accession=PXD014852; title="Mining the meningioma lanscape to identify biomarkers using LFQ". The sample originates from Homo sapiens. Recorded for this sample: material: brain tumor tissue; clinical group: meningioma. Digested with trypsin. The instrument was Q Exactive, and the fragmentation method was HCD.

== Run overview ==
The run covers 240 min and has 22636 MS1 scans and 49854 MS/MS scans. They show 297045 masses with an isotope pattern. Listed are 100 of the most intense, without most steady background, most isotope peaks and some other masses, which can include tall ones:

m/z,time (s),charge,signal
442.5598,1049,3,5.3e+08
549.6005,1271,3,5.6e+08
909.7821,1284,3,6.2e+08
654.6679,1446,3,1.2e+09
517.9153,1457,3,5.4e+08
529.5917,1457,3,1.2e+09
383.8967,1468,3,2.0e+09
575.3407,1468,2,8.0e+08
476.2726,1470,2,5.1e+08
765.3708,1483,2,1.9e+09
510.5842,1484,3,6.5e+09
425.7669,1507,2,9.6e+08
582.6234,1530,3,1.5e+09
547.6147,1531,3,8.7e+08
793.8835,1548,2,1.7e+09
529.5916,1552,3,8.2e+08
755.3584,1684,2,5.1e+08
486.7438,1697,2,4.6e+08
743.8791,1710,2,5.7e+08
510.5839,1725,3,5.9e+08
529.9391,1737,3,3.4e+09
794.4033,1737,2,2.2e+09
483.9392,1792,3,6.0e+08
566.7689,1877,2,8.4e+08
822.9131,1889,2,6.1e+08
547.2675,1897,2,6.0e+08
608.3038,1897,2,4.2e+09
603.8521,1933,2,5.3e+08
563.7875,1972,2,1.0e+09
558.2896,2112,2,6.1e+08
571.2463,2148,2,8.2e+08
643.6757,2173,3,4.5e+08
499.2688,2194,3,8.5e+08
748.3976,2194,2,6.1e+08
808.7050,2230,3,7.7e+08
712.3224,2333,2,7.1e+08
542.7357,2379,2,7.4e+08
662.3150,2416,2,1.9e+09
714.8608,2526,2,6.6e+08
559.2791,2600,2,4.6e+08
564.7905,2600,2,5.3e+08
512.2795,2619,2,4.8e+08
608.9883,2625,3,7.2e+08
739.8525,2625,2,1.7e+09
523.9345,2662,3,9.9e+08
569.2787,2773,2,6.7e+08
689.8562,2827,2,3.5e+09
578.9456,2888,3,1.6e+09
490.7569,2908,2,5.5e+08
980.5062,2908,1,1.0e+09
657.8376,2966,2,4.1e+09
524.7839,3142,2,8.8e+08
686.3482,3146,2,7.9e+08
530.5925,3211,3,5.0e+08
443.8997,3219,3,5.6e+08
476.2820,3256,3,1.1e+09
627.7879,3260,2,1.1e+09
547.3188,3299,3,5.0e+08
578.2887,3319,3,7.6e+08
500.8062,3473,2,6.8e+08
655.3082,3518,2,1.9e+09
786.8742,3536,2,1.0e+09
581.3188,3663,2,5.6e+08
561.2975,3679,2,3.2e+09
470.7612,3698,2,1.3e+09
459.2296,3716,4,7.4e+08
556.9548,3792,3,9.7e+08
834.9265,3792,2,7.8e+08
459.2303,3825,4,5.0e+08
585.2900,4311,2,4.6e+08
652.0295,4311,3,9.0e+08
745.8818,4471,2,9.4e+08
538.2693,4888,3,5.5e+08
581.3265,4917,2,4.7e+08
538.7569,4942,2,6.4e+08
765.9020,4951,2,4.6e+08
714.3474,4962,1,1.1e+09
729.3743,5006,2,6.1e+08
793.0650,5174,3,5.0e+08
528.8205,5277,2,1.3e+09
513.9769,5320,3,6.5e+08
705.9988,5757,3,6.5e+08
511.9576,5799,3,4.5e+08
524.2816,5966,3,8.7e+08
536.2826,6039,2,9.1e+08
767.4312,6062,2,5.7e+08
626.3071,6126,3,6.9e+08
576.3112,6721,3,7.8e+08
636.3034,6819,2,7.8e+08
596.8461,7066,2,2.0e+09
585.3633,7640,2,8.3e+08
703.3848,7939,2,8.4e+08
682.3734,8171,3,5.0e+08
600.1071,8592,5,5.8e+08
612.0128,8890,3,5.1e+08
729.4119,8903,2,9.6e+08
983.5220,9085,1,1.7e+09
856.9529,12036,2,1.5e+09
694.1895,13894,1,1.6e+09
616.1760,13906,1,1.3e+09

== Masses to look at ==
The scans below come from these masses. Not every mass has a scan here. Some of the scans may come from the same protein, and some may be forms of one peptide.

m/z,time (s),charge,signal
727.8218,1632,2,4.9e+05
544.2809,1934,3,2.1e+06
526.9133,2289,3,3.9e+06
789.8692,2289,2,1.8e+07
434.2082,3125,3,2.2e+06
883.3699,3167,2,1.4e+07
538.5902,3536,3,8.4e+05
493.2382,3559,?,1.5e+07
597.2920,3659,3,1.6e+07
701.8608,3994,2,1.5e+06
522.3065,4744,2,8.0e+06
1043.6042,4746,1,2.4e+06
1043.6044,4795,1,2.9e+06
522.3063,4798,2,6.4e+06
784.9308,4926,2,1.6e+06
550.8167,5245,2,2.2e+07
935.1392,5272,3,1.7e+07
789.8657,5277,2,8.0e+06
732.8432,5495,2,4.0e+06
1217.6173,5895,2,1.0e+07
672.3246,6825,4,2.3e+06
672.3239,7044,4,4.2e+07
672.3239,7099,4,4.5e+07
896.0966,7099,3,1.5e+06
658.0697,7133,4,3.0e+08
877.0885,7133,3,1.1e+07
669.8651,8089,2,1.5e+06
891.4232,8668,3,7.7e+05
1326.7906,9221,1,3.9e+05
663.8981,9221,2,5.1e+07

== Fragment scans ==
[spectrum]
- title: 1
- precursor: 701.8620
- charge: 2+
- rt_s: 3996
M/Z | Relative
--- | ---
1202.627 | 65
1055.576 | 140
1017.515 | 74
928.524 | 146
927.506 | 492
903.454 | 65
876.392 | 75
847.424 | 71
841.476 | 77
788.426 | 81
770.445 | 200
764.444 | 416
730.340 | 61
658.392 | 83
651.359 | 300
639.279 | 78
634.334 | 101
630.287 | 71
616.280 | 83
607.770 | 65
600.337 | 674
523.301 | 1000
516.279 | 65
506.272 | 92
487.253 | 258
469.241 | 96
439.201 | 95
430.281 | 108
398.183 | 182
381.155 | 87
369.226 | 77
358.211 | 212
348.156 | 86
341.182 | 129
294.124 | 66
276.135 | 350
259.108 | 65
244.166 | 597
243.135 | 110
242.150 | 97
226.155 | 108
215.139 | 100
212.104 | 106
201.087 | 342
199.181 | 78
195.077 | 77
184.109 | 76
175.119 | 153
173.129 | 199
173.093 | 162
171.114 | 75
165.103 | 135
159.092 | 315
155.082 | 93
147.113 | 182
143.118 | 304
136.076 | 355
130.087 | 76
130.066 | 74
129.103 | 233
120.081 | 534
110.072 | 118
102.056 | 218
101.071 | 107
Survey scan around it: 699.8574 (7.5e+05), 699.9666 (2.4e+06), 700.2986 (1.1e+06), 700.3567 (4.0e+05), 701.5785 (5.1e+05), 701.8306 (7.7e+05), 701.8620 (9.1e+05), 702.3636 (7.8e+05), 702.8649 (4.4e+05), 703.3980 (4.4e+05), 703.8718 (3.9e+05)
Marked peaks:
- y(1), 175.119
- y(3), 369.226
- y(5), 523.301
- y(6), 651.359
- y(7), 764.444
- y(8), 927.506
- y(9), 1055.576
- y(10), 1202.627
- b(2), 201.087
- b(3), 348.156
- b(5), 639.279
- y(5)-17, 506.272
- y(6)-17, 634.334
- a(2), 173.093
- int FQY, 439.201
- Q immonium, 101.071
- E immonium, 102.056
- F immonium, 120.081
- Y immonium, 136.076
Likeliest peptide: AEFQYLQPGPPR
Certainty: 99%

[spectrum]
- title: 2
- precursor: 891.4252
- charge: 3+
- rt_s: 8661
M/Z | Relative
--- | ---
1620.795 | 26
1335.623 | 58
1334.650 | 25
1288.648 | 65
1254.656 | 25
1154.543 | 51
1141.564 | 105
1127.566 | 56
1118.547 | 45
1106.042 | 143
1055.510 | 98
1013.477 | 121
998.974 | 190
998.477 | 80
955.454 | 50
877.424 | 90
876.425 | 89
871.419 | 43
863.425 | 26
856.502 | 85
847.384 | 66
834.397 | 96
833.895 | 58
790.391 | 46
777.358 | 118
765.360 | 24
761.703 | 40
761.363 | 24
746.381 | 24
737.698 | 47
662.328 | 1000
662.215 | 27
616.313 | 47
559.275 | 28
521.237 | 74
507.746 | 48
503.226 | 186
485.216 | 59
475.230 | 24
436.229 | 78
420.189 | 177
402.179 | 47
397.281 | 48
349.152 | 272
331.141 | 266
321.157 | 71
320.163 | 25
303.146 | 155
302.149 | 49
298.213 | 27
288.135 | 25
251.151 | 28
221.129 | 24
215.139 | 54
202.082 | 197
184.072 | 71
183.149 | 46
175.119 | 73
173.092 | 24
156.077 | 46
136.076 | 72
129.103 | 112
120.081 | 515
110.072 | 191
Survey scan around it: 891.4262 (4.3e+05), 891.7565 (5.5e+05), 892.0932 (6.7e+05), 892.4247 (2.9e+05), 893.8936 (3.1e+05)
Marked peaks:
- y(1), 175.119
- y(3), 436.229
- y(5), 662.328
- y(6), 777.358
- y(7), 876.425
- y(8), 1013.477
- y(10), 1254.656
- y(12)^2, 765.360
- y(13)^2, 833.895
- y(16)^2, 998.477
- b(2), 202.082
- b(3), 349.152
- b(2)-18, 184.072
- b(3)-18, 331.141
- a(3), 321.157
- int LH, 251.151
- H immonium, 110.072
- F immonium, 120.081
- y(13)^2 iso1, 834.397
- y(7) iso1, 877.424
Likeliest peptide: (+43.01)-GTFSQLSELHC(+57.02)DKLHVDPENFR
Certainty: 85%

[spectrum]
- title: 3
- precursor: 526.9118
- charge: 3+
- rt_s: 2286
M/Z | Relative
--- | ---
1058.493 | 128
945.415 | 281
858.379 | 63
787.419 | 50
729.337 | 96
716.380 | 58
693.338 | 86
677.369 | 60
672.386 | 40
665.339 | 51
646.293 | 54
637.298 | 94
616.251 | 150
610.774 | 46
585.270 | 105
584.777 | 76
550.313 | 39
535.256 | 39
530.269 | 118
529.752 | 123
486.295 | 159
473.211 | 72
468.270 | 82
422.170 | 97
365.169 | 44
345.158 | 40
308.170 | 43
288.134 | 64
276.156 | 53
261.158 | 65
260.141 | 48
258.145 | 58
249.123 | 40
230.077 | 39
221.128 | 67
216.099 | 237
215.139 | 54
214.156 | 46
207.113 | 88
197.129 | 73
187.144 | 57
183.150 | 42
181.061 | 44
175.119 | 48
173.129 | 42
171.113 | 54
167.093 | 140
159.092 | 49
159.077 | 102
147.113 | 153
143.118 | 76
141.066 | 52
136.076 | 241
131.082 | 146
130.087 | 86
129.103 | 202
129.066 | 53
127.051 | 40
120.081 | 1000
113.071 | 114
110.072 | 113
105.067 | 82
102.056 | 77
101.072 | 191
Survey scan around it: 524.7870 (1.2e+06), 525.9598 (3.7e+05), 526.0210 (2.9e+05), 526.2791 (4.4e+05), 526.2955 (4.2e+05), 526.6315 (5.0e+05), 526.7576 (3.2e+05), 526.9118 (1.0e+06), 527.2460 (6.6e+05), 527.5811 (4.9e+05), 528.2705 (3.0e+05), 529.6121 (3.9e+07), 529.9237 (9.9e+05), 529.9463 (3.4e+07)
Marked peaks:
- y(1), 147.113
- y(3), 422.170
- y(4), 616.251
- y(5), 729.337
- y(5)^2, 365.169
- y(6), 858.379
- y(7), 945.415
- y(7)^2, 473.211
- y(8), 1058.493
- y(8)^2, 529.752
- y(10)^2, 637.298
- b(2), 159.077
- y(1)-18, 129.103
- y(1)-17, 130.087
- y(9)-18^2, 584.777
- y(9)-17^2, 585.270
- b(2)-18, 141.066
- b(3)-18, 288.134
- a(2), 131.082
- int SQ, 216.099
- int TF-28, 221.128
- int TF, 249.123
- int LH(+57.02), 308.170
- Q immonium, 101.072
- E immonium, 102.056
- H immonium, 110.072
- F immonium, 120.081
Likeliest peptide: GTFSQLSELH(+57.02)C(+57.02)DK
Certainty: 90%

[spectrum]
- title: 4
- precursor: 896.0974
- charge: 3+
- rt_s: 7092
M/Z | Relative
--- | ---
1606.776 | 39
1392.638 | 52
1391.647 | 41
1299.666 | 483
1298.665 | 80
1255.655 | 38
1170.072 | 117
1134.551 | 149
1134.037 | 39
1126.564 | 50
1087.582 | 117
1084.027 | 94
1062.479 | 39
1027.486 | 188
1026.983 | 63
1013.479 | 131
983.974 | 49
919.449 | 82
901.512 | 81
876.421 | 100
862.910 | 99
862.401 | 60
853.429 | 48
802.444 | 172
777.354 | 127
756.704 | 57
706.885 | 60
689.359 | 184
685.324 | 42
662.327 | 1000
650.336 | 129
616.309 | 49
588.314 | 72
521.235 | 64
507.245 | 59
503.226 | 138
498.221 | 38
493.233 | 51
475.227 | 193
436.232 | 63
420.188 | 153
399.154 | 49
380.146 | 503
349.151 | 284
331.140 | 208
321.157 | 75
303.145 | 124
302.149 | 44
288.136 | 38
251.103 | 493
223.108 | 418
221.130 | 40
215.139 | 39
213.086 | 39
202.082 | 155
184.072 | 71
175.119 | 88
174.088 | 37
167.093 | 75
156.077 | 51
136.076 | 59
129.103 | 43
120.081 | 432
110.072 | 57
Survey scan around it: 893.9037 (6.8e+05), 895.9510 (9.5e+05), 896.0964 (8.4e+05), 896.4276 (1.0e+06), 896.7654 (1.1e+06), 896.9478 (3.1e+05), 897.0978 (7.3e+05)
Marked peaks:
- y(1), 175.119
- y(3), 436.232
- y(5), 662.327
- y(6), 777.354
- y(7), 876.421
- y(8), 1013.479
- y(8)^2, 507.245
- y(9), 1126.564
- y(13)^2, 862.401
- y(16)^2, 1026.983
- b(5), 521.235
- b(3)-18, 288.136
- b(5)-18, 503.226
- b(6)-18, 616.309
- H immonium, 110.072
- F immonium, 120.081
- y(13)^2 iso1, 862.910
Likeliest peptide: GTFSQLSELH(+57.02)C(+57.02)DKLHVDPENFR
Certainty: 35%

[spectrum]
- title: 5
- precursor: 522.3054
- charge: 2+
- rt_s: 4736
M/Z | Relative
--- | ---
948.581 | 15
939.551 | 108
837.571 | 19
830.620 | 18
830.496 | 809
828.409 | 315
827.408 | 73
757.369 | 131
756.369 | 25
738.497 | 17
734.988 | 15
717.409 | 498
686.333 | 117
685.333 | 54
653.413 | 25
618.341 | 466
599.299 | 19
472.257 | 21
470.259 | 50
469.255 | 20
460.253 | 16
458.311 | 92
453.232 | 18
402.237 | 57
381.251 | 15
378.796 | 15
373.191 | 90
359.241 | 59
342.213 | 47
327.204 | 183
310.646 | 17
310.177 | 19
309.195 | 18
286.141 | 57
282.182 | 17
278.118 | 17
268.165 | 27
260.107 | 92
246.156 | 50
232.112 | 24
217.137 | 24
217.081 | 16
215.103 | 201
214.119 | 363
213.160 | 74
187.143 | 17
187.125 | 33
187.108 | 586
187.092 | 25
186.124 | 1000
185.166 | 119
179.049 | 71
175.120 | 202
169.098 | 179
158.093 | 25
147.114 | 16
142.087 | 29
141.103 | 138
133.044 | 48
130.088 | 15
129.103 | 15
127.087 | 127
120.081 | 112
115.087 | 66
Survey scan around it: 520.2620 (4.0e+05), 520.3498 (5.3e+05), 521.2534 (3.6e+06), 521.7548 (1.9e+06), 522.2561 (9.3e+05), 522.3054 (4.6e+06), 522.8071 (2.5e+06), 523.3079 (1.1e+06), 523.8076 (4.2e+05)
Marked peaks:
- y(1), 175.120
- y(2), 246.156
- y(3), 359.241
- y(4), 458.311
- y(5), 618.341
- y(6), 717.409
- y(7), 830.496
- b(2), 214.119
- b(3), 327.204
- y(1)-17, 158.093
- y(3)-17, 342.213
- b(3)-18, 309.195
- b(3)-17, 310.177
- a(2), 186.124
- int VL-28, 185.166
- int VL, 213.160
- int VC(+57.02)-28, 232.112
- int VC(+57.02), 260.107
- int LVC(+57.02), 373.191
- int VLVC(+57.02), 472.257
- C(cam) immonium, 133.044
- a(2) iso1, 187.125
Likeliest peptide: NVLVC(+57.02)VLAR
Certainty: 99%

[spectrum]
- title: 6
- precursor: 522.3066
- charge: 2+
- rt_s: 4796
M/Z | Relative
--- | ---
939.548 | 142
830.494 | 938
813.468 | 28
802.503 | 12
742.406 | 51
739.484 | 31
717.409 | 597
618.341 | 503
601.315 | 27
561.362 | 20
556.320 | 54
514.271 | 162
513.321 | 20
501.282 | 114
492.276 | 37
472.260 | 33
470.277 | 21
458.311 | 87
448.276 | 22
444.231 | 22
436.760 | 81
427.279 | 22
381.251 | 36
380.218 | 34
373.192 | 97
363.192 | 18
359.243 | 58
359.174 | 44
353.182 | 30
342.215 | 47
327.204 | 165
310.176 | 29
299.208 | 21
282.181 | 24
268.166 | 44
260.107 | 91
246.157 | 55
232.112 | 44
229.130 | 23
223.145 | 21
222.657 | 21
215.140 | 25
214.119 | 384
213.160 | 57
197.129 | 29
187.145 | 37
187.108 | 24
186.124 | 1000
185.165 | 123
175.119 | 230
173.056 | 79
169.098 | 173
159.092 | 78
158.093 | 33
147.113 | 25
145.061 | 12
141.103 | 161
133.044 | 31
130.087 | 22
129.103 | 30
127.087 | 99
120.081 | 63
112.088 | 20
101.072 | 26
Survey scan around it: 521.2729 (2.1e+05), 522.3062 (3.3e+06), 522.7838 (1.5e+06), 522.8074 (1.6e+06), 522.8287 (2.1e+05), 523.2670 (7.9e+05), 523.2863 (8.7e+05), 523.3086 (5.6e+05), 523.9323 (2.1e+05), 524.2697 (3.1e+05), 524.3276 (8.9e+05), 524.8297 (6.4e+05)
The same precursor as scan 5. Recurring here: scan 5's b(3), y(1), y(2), y(3), y(4), y(5), y(6) and y(7).
Marked peaks:
- y(1), 175.119
- y(2), 246.157
- y(3), 359.243
- y(4), 458.311
- y(5), 618.341
- y(6), 717.409
- y(7), 830.494
- b(2), 214.119
- b(3), 327.204
- y(1)-17, 158.093
- y(2)-17, 229.130
- y(3)-17, 342.215
- y(5)-17, 601.315
- y(7)-17, 813.468
- b(3)-17, 310.176
- a(2), 186.124
- a(3), 299.208
- int VL-28, 185.165
- int VL, 213.160
- int VC(+57.02)-28, 232.112
- int VC(+57.02), 260.107
- int VC(+57.02)V, 359.174
- int LVC(+57.02), 373.192
- int C(+57.02)VLA, 444.231
- int VLVC(+57.02), 472.260
- R-17 immonium, 112.088
- C(cam) immonium, 133.044
Likeliest peptide: NVLVC(+57.02)VLAR
Certainty: 99%

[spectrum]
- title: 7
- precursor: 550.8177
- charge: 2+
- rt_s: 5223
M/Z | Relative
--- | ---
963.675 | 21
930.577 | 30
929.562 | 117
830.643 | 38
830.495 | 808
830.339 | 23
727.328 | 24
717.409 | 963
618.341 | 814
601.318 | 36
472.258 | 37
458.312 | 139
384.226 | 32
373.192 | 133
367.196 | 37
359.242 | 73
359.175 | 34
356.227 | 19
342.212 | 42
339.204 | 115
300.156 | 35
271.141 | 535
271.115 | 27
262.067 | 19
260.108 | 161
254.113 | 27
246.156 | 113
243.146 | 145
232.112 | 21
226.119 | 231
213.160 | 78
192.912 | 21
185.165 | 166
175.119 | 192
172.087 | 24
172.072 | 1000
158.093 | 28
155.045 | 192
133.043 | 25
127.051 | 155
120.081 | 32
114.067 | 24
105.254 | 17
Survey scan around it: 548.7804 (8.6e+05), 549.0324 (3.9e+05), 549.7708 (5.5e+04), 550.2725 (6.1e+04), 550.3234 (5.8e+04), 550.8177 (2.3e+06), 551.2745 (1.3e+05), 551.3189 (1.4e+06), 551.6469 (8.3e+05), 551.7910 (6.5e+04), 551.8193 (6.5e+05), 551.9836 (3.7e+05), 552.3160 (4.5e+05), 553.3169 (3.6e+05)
Compared with scan 6, the neutral mass is about 57.02 Da heavier. Recurring here: scan 6's y(1), y(2), y(3), y(4), y(5), y(6) and y(7). Moved by the same mass: scan 6's b(2) to 271.141 (b(3) here), b(3) to 384.226 (b(4) here).
Marked peaks:
- y(1), 175.119
- y(2), 246.156
- y(3), 359.242
- y(4), 458.312
- y(5), 618.341
- y(6), 717.409
- y(7), 830.495
- y(8), 929.562
- b(2), 172.072
- b(3), 271.141
- b(4), 384.226
- y(1)-17, 158.093
- y(3)-17, 342.212
- y(5)-17, 601.318
- b(2)-17, 155.045
- b(3)-17, 254.113
- b(4)-17, 367.196
- a(3), 243.146
- int VL-28, 185.165
- int VL, 213.160
- int VC(+57.02)-28, 232.112
- int VC(+57.02), 260.108
- int VC(+57.02)V, 359.175
- int LVC(+57.02), 373.192
- int VLVC(+57.02), 472.258
- C(cam) immonium, 133.043
Likeliest peptide: GNVLVC(+57.02)VLAR
Certainty: 99%

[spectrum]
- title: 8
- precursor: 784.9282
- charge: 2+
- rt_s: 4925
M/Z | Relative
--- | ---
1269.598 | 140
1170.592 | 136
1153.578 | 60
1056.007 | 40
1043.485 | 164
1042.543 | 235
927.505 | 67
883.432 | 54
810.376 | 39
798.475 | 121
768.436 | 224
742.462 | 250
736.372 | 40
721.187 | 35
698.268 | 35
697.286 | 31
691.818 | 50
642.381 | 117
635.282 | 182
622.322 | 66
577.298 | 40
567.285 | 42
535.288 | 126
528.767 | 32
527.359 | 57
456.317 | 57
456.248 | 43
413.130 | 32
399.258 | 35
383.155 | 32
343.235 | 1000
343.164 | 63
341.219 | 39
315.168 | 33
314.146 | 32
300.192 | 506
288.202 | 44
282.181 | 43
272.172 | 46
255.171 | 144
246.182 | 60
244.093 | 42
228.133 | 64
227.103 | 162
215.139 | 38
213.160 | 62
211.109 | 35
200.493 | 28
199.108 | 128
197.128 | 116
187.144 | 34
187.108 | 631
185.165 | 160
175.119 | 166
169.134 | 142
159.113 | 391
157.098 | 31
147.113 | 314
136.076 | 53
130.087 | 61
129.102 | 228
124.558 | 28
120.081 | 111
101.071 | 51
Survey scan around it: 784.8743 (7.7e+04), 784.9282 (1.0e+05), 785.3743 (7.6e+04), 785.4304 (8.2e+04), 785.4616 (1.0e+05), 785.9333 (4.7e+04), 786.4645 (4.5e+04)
Marked peaks:
- y(1), 147.113
- y(2), 246.182
- y(3), 343.235
- y(4), 456.317
- y(5), 527.359
- y(6), 642.381
- y(8), 798.475
- y(9), 927.505
- y(10), 1042.543
- y(11), 1170.592
- b(2), 187.108
- b(3), 300.192
- b(4), 399.258
- y(1)-18, 129.102
- y(1)-17, 130.087
- y(11)-17, 1153.578
- y(11)-17^2, 577.298
- b(3)-18, 282.181
- a(2), 159.113
- int GV, 157.098
- int PV-28, 169.134
- int VI-28, 185.165
- int PV, 197.128
- int VI, 213.160
- int VQ, 228.133
- int QD, 244.093
- int IVQ, 341.219
- int IVQD, 456.248
- Q immonium, 101.071
Likeliest peptide: SVIVQDEGVDAIPVK
Certainty: 99%

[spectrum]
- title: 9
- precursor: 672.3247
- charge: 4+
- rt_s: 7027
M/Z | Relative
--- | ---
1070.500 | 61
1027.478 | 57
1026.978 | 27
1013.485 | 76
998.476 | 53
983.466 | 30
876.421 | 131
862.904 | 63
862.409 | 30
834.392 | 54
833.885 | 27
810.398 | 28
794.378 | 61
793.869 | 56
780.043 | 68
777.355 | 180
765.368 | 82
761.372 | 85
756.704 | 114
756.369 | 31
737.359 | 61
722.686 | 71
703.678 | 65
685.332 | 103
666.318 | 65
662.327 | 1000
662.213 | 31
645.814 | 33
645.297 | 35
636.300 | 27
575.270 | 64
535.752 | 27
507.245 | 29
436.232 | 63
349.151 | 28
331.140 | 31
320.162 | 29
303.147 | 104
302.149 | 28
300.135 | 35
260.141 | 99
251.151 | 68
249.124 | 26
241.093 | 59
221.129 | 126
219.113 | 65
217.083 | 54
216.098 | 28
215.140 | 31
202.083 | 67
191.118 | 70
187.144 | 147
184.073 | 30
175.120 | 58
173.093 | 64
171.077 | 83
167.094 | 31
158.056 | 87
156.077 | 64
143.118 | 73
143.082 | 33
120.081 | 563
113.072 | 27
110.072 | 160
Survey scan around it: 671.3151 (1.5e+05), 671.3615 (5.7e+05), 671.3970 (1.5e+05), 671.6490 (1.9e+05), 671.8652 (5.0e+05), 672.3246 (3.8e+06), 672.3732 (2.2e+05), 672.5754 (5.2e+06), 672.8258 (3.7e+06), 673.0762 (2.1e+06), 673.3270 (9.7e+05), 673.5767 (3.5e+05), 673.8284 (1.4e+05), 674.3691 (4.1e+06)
Against scan 2, this peptide measures about 14.02 Da heavier. Shared peaks include scan 2's y(3), y(5), y(6), y(7), y(8), y(12)^2, y(13)^2 and y(16)^2. Moved by the same mass: that scan's b(2) to 216.098.
Marked peaks:
- y(1), 175.120
- y(3), 436.232
- y(5), 662.327
- y(6), 777.355
- y(7), 876.421
- y(8), 1013.485
- y(8)^2, 507.245
- y(12)^2, 765.368
- y(13)^2, 833.885
- y(16)^2, 998.476
- y(17)^3, 703.678
- b(2), 216.098
- y(5)-17, 645.297
- int SE, 217.083
- int TF-28, 221.129
- int TF, 249.124
- int LH, 251.151
- H immonium, 110.072
- F immonium, 120.081
- y(13)^2 iso1, 834.392
Likeliest peptide: (+57.02)-GTFSQLSELHC(+57.02)DKLHVDPENFR
Certainty: 55%
Also possible: GTFSQLSELH(+57.02)C(+57.02)DKLHVDPENFR, 10%; GTFSQLSELHC(+57.02)DKLH(+57.02)VDPENFR, 5%
The site of the modification is ambiguous.

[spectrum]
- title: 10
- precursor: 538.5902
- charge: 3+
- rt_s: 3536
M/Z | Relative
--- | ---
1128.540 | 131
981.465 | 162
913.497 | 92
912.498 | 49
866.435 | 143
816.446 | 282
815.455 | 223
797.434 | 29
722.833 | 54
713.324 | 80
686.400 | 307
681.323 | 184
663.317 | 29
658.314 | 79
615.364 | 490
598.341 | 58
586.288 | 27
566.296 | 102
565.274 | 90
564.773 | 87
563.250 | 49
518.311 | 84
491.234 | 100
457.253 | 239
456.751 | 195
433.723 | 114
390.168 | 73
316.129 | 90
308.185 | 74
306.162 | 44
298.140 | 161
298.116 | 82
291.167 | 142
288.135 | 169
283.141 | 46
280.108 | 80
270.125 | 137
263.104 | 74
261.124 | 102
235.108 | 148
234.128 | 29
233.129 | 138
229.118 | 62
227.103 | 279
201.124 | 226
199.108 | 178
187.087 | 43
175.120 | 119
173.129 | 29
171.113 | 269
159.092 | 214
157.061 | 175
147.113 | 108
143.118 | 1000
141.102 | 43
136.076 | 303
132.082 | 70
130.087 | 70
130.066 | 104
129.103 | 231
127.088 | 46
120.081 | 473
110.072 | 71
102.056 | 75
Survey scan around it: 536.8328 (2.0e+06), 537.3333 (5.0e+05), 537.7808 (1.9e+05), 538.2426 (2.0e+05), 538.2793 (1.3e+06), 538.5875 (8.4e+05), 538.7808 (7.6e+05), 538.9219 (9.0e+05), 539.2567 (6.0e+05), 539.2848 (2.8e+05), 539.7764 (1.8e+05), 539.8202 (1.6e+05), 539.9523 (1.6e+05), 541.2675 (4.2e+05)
Marked peaks:
- y(1), 147.113
- y(3), 291.167
- y(5), 566.296
- y(6), 681.323
- y(8), 866.435
- y(8)^2, 433.723
- y(9), 981.465
- y(9)^2, 491.234
- y(10), 1128.540
- y(10)^2, 564.773
- b(2), 171.113
- y(1)-18, 129.103
- y(1)-17, 130.087
- y(6)-18, 663.317
- y(12)-18^2, 713.324
- a(2), 143.118
- E immonium, 102.056
- F immonium, 120.081
- W immonium, 159.092
- y(10)^2 iso1, 565.274
Likeliest peptide: AVEWFDGKDFQGSK
Certainty: 99%

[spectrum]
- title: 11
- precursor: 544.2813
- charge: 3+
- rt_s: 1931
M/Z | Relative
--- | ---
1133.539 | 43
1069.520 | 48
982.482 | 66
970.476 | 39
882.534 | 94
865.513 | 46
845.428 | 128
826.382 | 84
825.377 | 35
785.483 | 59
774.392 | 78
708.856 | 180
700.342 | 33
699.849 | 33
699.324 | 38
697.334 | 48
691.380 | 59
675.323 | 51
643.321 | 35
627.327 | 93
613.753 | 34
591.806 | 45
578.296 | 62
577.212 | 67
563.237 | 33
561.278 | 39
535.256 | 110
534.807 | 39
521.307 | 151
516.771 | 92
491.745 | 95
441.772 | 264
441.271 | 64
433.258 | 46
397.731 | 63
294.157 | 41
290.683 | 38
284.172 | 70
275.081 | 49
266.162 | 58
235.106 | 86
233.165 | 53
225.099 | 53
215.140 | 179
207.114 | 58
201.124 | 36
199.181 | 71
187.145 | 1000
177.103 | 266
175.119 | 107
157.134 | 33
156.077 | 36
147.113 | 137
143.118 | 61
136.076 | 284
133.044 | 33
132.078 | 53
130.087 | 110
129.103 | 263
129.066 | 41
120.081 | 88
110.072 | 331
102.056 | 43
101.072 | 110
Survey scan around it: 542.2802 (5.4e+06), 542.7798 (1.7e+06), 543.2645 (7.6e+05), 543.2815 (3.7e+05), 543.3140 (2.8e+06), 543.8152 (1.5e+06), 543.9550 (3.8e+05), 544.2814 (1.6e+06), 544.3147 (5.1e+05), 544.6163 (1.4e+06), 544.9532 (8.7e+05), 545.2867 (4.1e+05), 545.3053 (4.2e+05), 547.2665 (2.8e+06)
Marked peaks:
- y(1), 147.113
- y(2), 284.172
- y(4), 561.278
- y(5), 675.323
- y(6), 774.392
- y(7), 845.428
- y(8), 982.482
- y(8)^2, 491.745
- y(9), 1069.520
- y(10)^2, 591.806
- y(11)^2, 627.327
- y(12)^2, 708.856
- b(2), 215.140
- y(1)-18, 129.103
- y(1)-17, 130.087
- y(2)-18, 266.162
- y(12)-18^2, 699.849
- y(12)-17^2, 700.342
- a(2), 187.145
- int LS, 201.124
- int YA-28, 207.114
- int SH, 225.099
- int YA, 235.106
- H immonium, 110.072
- Y immonium, 136.076
Likeliest peptide: TLYALSHAVNNYHK
Certainty: 99%

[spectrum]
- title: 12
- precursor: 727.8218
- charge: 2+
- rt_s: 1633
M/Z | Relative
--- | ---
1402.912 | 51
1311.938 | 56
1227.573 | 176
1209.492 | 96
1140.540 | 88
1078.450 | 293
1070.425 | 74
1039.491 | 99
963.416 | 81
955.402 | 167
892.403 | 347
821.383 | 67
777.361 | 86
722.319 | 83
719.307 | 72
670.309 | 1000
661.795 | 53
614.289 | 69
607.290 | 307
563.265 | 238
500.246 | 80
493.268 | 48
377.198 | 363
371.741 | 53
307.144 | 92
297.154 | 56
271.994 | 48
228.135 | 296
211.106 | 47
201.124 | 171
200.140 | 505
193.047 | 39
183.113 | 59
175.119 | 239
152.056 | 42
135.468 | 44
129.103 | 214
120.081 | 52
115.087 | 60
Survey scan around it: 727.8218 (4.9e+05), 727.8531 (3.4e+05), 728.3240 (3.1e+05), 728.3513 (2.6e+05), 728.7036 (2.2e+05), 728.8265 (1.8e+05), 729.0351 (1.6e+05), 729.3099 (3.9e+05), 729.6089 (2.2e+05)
Marked peaks:
- y(1), 175.119
- y(3), 377.198
- y(5), 563.265
- y(8), 955.402
- y(9), 1070.425
- y(11)^2, 670.309
- b(4), 500.246
- b(6), 777.361
- b(8), 963.416
- b(9), 1078.450
- b(10), 1209.492
- y(11)-17^2, 661.795
- b(2)-18, 211.106
- a(2), 201.124
- parent-17^2, 719.307
Likeliest peptide: DIRDYNDADMAR
Certainty: 99%

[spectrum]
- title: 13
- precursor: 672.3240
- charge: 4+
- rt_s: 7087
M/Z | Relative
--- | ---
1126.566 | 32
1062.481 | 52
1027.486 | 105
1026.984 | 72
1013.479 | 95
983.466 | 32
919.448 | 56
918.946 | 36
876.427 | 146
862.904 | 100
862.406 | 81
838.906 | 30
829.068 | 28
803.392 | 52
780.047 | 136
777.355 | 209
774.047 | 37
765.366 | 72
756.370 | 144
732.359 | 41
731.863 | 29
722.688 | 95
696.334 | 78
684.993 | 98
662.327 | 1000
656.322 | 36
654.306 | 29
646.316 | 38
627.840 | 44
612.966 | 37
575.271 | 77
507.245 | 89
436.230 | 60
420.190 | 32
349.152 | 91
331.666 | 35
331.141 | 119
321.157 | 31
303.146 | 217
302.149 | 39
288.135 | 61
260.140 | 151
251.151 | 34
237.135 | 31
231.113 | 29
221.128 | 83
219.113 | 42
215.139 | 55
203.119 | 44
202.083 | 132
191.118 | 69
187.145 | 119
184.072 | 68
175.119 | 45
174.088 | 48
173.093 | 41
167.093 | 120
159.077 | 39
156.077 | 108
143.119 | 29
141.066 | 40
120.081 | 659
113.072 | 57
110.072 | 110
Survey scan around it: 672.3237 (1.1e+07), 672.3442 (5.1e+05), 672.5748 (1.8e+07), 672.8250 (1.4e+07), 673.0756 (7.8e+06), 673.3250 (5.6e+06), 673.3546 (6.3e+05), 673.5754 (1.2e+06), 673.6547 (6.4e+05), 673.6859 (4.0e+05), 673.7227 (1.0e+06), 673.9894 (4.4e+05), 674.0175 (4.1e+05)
Against scan 2, the neutral mass is about 14.01 Da heavier. The peaks in common include scan 2's y(1), y(3), y(5), y(6), y(7), y(8) and y(12)^2.
Marked peaks:
- y(1), 175.119
- y(3), 436.230
- y(5), 662.327
- y(5)^2, 331.666
- y(6), 777.355
- y(7), 876.427
- y(8), 1013.479
- y(8)^2, 507.245
- y(9), 1126.566
- y(10)^2, 627.840
- y(12)^2, 765.366
- y(13)^2, 862.406
- y(13)^3, 575.271
- y(14)^2, 918.946
- y(14)^3, 612.966
- y(15)^2, 983.466
- y(16)^2, 1026.984
- y(16)^3, 684.993
- y(17)^3, 722.688
- b(2), 159.077
- b(2)-18, 141.066
- b(3)-18, 288.135
- int HV, 237.135
- int LH, 251.151
- H immonium, 110.072
- F immonium, 120.081
- y(13)^2 iso1, 862.904
- y(14)^2 iso1, 919.448
- y(16)^2 iso1, 1027.486
Likeliest peptide: GTFSQLSELH(+57.02)C(+57.02)DKLHVDPENFR
Certainty: 75%

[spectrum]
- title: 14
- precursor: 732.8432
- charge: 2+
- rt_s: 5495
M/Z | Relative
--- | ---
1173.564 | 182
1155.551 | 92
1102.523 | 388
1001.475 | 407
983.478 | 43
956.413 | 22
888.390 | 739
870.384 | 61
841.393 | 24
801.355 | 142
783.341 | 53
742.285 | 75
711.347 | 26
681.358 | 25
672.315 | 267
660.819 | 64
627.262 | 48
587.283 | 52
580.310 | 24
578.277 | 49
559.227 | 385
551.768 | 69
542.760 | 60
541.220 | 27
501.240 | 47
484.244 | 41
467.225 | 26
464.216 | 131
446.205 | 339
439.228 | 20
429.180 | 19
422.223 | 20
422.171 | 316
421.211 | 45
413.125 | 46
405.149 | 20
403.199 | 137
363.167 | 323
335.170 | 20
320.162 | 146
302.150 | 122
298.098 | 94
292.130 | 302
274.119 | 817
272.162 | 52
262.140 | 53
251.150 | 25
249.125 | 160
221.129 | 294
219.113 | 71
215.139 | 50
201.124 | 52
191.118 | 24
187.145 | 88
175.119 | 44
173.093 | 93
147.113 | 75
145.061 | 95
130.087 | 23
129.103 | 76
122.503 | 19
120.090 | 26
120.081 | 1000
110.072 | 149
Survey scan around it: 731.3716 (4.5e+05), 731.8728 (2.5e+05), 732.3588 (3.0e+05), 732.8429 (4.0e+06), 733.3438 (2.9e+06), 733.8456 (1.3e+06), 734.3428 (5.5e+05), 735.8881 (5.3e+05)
Marked peaks:
- y(1), 147.113
- y(2), 262.140
- y(3), 422.171
- y(4), 559.227
- y(5), 672.315
- y(6), 801.355
- y(7), 888.390
- y(8), 1001.475
- y(8)^2, 501.240
- b(2), 249.125
- b(4), 464.216
- y(1)-18, 129.103
- y(1)-17, 130.087
- y(3)-17, 405.149
- y(4)-18, 541.220
- y(6)-18, 783.341
- y(7)-18, 870.384
- b(4)-18, 446.205
- a(2), 221.129
- int LS, 201.124
- int LH, 251.150
- int HC(+57.02), 298.098
- int FSQ, 363.167
- int HC(+57.02)D, 413.125
- int SELH, 467.225
- H immonium, 110.072
- F immonium, 120.081
Likeliest peptide: TFSQLSELHC(+57.02)DK
Certainty: 99%

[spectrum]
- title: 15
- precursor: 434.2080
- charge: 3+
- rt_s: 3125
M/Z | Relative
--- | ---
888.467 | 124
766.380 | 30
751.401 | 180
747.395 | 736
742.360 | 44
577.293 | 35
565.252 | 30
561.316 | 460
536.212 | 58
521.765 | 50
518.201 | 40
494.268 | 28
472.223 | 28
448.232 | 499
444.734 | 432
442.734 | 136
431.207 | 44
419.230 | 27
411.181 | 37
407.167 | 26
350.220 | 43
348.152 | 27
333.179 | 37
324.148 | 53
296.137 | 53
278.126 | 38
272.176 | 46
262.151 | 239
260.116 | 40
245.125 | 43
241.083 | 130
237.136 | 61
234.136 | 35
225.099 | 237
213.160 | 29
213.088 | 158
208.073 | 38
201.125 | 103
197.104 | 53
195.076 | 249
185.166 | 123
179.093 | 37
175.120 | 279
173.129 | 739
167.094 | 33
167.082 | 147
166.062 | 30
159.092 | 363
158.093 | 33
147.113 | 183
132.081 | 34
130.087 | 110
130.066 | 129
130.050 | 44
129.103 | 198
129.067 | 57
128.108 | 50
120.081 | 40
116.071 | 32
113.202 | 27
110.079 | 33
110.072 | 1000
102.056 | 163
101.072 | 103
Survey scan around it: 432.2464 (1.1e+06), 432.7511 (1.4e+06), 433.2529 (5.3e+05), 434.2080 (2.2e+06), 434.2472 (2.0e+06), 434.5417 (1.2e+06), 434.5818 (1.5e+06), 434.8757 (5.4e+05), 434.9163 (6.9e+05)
Marked peaks:
- y(1), 175.120
- y(2), 262.151
- y(3), 448.232
- y(4), 561.316
- y(5), 747.395
- y(6)^2, 442.734
- y(8)^2, 521.765
- y(1)-17, 158.093
- y(2)-17, 245.125
- y(3)-17, 431.207
- b(2)-18, 241.083
- b(5)-18, 536.212
- a(1), 102.056
- int SH-28, 197.104
- int SH, 225.099
- int ASH-18, 278.126
- int ASH, 296.137
- int HW, 324.148
- int SHW, 411.181
- H immonium, 110.072
- W immonium, 159.092
Likeliest peptide: EEASHWLWSR
Certainty: 99%

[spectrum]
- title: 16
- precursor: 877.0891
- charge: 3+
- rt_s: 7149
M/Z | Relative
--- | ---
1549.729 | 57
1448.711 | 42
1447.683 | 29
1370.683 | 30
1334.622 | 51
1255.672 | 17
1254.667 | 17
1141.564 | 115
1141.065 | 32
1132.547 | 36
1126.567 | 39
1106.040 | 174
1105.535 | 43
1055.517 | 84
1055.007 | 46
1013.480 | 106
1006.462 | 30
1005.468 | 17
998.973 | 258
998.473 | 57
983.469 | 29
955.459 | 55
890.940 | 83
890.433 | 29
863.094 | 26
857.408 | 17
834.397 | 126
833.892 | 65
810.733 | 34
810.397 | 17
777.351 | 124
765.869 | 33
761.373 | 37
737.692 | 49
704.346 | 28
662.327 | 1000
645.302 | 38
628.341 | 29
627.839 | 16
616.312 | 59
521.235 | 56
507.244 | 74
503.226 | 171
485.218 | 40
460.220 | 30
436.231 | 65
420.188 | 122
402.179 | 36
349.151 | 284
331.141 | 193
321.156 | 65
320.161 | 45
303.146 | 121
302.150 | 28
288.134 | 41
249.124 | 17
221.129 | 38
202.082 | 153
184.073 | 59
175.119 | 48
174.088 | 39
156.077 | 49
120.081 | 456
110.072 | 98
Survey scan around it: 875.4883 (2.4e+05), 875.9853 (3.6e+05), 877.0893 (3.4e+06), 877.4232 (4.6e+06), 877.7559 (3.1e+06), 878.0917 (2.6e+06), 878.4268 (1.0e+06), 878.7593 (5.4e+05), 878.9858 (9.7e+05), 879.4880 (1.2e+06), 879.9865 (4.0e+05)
Against scan 2, the neutral mass is about 43.01 Da lighter. Shared peaks include that scan's y(1), y(3), y(5), y(6), y(8), y(10), y(13)^2 and y(16)^2.
Marked peaks:
- y(1), 175.119
- y(3), 436.231
- y(5), 662.327
- y(6), 777.351
- y(8), 1013.480
- y(8)^2, 507.244
- y(9), 1126.567
- y(10), 1254.667
- y(10)^2, 627.839
- y(13)^2, 833.892
- y(14)^2, 890.433
- y(16)^2, 998.473
- y(17)^2, 1055.007
- b(5), 521.235
- y(5)-17, 645.302
- b(3)-18, 288.134
- b(5)-18, 503.226
- b(6)-18, 616.312
- int TF-28, 221.129
- int TF, 249.124
- H immonium, 110.072
- F immonium, 120.081
- y(13)^2 iso1, 834.397
- y(17)^2 iso1, 1055.517
- y(10) iso1, 1255.672
Likeliest peptide: GTFSQLSELHC(+57.02)DKLHVDPENFR
Certainty: 99%

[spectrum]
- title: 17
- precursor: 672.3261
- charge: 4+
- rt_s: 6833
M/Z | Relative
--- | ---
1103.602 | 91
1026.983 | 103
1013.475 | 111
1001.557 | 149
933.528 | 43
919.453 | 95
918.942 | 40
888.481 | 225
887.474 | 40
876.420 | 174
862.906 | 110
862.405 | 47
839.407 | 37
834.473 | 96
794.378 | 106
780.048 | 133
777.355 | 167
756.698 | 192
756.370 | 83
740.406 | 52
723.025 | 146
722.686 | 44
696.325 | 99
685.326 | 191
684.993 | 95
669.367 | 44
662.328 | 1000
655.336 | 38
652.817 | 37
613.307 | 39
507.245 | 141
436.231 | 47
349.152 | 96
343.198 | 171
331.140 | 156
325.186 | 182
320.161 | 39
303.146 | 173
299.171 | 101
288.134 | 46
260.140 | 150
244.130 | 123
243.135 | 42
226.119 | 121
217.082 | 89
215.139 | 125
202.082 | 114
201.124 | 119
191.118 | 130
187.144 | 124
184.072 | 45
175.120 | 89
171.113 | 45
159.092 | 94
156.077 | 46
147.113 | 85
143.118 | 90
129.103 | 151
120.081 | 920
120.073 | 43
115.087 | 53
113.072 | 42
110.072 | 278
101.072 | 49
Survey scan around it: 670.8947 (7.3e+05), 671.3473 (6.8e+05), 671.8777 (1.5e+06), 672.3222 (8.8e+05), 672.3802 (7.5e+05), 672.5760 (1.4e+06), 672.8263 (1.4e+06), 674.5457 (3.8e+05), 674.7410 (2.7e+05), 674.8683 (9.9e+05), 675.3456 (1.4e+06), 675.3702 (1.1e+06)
Relative to scan 16, the neutral mass is about 57.03 Da heavier. Shared peaks include scan 16's y(1), y(3), y(5), y(6), y(8) and y(8)^2. Moved by the same mass, divided by the ion's charge: that scan's y(13)^2 to 862.405, y(14)^2 to 918.942, y(16)^2 to 1026.983.
Marked peaks:
- y(1), 175.120
- y(3), 436.231
- y(5), 662.328
- y(6), 777.355
- y(7), 876.420
- y(8), 1013.475
- y(8)^2, 507.245
- y(13)^2, 862.405
- y(14)^2, 918.942
- y(16)^2, 1026.983
- y(16)^3, 684.993
- y(17)^3, 722.686
- y(19)^3, 794.378
- b(3)-18, 288.134
- int LS, 201.124
- int EL-28, 215.139
- int SE, 217.082
- int EL, 243.135
- int DK, 244.130
- Q immonium, 101.072
- H immonium, 110.072
- F immonium, 120.081
- y(16)^3 iso1, 685.326
Likeliest peptide: GTFSQLSELH(+57.02)C(+57.02)DKLHVDPENFR
Certainty: 60%
Also possible: GTFSQLSELHC(+57.02)D(+57.02)KLHVDPENFR, 5%
The site of the modification is ambiguous.

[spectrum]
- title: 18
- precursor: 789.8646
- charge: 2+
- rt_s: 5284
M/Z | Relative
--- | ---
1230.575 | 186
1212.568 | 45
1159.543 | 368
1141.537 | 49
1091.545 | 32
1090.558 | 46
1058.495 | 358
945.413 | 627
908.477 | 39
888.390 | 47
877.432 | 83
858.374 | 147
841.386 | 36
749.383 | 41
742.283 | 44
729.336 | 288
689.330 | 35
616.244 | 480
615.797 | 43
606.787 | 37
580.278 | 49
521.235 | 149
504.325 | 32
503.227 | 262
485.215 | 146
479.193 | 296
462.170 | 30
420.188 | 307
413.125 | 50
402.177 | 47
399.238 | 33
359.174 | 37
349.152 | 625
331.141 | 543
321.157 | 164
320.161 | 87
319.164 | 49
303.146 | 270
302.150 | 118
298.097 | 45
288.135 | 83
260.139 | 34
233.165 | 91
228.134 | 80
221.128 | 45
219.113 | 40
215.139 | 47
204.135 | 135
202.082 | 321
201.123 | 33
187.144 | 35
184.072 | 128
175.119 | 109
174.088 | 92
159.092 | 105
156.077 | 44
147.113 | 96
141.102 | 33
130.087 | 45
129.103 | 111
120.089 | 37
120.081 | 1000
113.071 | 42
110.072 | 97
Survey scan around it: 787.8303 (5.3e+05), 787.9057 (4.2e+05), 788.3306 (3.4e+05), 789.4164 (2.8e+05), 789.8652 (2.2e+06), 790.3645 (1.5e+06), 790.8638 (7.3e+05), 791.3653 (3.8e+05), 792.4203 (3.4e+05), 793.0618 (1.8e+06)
The same neutral mass as scan 3, in a different charge state, but 50 min later. A modification may sit on another residue here, which would move the fragments between the two sites. The peaks in common include scan 3's y(1), y(4), y(5), y(6), y(7) and y(8).
Marked peaks:
- y(1), 147.113
- y(2), 319.164
- y(3), 479.193
- y(4), 616.244
- y(5), 729.336
- y(6), 858.374
- y(7), 945.413
- y(8), 1058.495
- b(5), 521.235
- y(1)-18, 129.103
- y(1)-17, 130.087
- y(3)-17, 462.170
- b(3)-18, 288.135
- b(5)-18, 503.227
- int LS, 201.123
- int HC(+57.02), 298.097
- H immonium, 110.072
- F immonium, 120.081
Likeliest peptide: GTFSQLSELHC(+57.02)D(+57.02)K
Certainty: 75%

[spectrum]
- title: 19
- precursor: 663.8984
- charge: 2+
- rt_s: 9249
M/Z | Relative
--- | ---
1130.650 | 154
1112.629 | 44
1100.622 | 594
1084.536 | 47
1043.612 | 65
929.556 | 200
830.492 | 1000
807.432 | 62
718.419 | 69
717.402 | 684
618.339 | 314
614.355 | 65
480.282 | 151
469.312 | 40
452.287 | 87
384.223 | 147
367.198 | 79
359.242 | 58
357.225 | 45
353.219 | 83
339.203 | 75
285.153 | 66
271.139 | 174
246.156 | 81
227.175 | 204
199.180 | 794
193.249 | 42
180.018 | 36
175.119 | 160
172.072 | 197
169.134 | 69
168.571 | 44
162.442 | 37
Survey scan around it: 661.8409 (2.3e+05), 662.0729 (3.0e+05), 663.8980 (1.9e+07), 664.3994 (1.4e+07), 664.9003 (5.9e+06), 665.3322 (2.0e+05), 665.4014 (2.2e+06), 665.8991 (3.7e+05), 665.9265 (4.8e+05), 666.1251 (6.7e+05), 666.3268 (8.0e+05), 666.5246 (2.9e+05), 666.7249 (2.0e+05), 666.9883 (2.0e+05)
Compared with scan 7, the neutral mass is about 226.16 Da heavier. The peaks in common include scan 7's y(1), y(2), y(3), y(5), y(6), y(7) and y(8).
Marked peaks:
- y(1), 175.119
- y(2), 246.156
- y(3), 359.242
- y(5), 618.339
- y(6), 717.402
- y(7), 830.492
- y(8), 929.556
- y(9), 1043.612
- y(10), 1100.622
- b(2), 227.175
- b(5)-17, 480.282
- a(2), 199.180
- int GN, 172.072
- int GNV, 271.139
- int LGN, 285.153
- int LGNV, 384.223
Likeliest peptide: LLGNVLVC(+57.02)VLAR
Certainty: 99%

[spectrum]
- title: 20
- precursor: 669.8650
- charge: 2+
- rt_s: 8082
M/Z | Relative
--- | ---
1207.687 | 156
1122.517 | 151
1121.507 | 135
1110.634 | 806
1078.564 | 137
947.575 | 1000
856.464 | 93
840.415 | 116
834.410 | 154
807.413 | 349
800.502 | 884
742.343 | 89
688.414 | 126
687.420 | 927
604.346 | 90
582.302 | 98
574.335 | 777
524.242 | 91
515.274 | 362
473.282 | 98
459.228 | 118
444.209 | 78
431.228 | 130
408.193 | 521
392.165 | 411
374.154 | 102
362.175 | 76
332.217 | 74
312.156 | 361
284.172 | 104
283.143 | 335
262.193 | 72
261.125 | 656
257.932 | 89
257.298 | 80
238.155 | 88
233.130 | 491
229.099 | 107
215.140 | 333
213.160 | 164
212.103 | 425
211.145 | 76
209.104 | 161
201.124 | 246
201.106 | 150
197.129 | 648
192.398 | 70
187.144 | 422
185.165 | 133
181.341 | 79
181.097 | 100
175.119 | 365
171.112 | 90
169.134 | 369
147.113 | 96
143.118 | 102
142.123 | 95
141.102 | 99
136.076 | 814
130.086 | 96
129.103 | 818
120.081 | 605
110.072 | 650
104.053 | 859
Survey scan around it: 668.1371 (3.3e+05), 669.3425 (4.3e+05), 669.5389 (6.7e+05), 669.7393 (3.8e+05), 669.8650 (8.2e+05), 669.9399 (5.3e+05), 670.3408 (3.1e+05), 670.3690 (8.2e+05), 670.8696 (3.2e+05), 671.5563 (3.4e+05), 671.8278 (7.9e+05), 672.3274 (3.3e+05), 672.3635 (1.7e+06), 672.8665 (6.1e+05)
Marked peaks:
- y(1), 175.119
- y(4), 473.282
- y(5), 574.335
- y(6), 687.420
- y(7), 800.502
- y(8), 947.575
- y(9), 1110.634
- y(10), 1207.687
- y(10)^2, 604.346
- b(2), 229.099
- b(3), 392.165
- b(3)-18, 374.154
- a(2), 201.106
- int AV-28, 143.118
- int AV, 171.112
- int LT-28, 187.144
- int LT-18, 197.129
- int LT, 215.140
- int PY-28, 233.130
- int PY, 261.125
- int PYF, 408.193
- M immonium, 104.053
- F immonium, 120.081
- Y immonium, 136.076
Likeliest peptide: MPYFLLTQAVR
Certainty: 99%

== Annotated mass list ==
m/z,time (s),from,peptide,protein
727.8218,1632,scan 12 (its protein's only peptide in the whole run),DIRDYNDADMAR,MESD (rests on one peptide)
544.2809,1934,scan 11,TLYALSHAVNNYHK,APOB
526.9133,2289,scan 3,GTFSQLSELH(+57.02)C(+57.02)DK,HBD (or a close relative)
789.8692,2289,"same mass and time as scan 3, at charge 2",GTFSQLSELH(+57.02)C(+57.02)DK,HBD (or a close relative)
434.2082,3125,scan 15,EEASHWLWSR,PLXNB2
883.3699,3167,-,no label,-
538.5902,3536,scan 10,AVEWFDGKDFQGSK,EWSR1
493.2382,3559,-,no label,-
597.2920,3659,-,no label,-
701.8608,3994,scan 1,AEFQYLQPGPPR,CCAR2
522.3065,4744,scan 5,NVLVC(+57.02)VLAR,HBD (or a close relative)
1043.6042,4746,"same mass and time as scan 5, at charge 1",NVLVC(+57.02)VLAR,HBD (or a close relative)
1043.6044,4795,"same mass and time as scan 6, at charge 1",NVLVC(+57.02)VLAR,HBD (or a close relative)
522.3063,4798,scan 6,NVLVC(+57.02)VLAR,HBD (or a close relative)
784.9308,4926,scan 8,SVIVQDEGVDAIPVK,PLXNB2
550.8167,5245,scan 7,GNVLVC(+57.02)VLAR,HBD (or a close relative)
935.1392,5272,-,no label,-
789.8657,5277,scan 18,GTFSQLSELHC(+57.02)D(+57.02)K (uncertain),"HBD (or a close relative), if the peptide is right"
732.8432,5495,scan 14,TFSQLSELHC(+57.02)DK,HBD (or a close relative)
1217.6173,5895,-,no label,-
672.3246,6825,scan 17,GTFSQLSELH(+57.02)C(+57.02)DKLHVDPENFR (uncertain),"HBD (or a close relative), if the peptide is right"
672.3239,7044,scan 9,(+57.02)-GTFSQLSELHC(+57.02)DKLHVDPENFR (uncertain),"HBD (or a close relative), if the peptide is right"
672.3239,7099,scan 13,GTFSQLSELH(+57.02)C(+57.02)DKLHVDPENFR (uncertain),"HBD (or a close relative), if the peptide is right"
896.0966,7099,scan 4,GTFSQLSELH(+57.02)C(+57.02)DKLHVDPENFR (only a guess),"HBD (or a close relative), if the peptide is right"
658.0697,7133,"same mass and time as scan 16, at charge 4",GTFSQLSELHC(+57.02)DKLHVDPENFR,HBD (or a close relative)
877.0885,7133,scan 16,GTFSQLSELHC(+57.02)DKLHVDPENFR,HBD (or a close relative)
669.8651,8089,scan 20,MPYFLLTQAVR,PSMD3
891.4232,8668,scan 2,(+43.01)-GTFSQLSELHC(+57.02)DKLHVDPENFR,HBD (or a close relative)
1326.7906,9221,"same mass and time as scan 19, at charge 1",LLGNVLVC(+57.02)VLAR,HBD (or a close relative)
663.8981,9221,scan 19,LLGNVLVC(+57.02)VLAR,HBD (or a close relative)

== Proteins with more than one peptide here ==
- Scans 2, 3, 5, 6, 7, 14, 16 and 19: 6 peptides of Hemoglobin subunit delta (HBD, P02042). These scans cover residues 84-117 of its 147 residues. Scans 4, 9, 13, 17 and 18 may belong here too.
- Scans 8 and 15: 2 peptides of Plexin-B2 (PLXNB2, O15031). These scans cover residues 505-514 and 1466-1480 of its 1838 residues.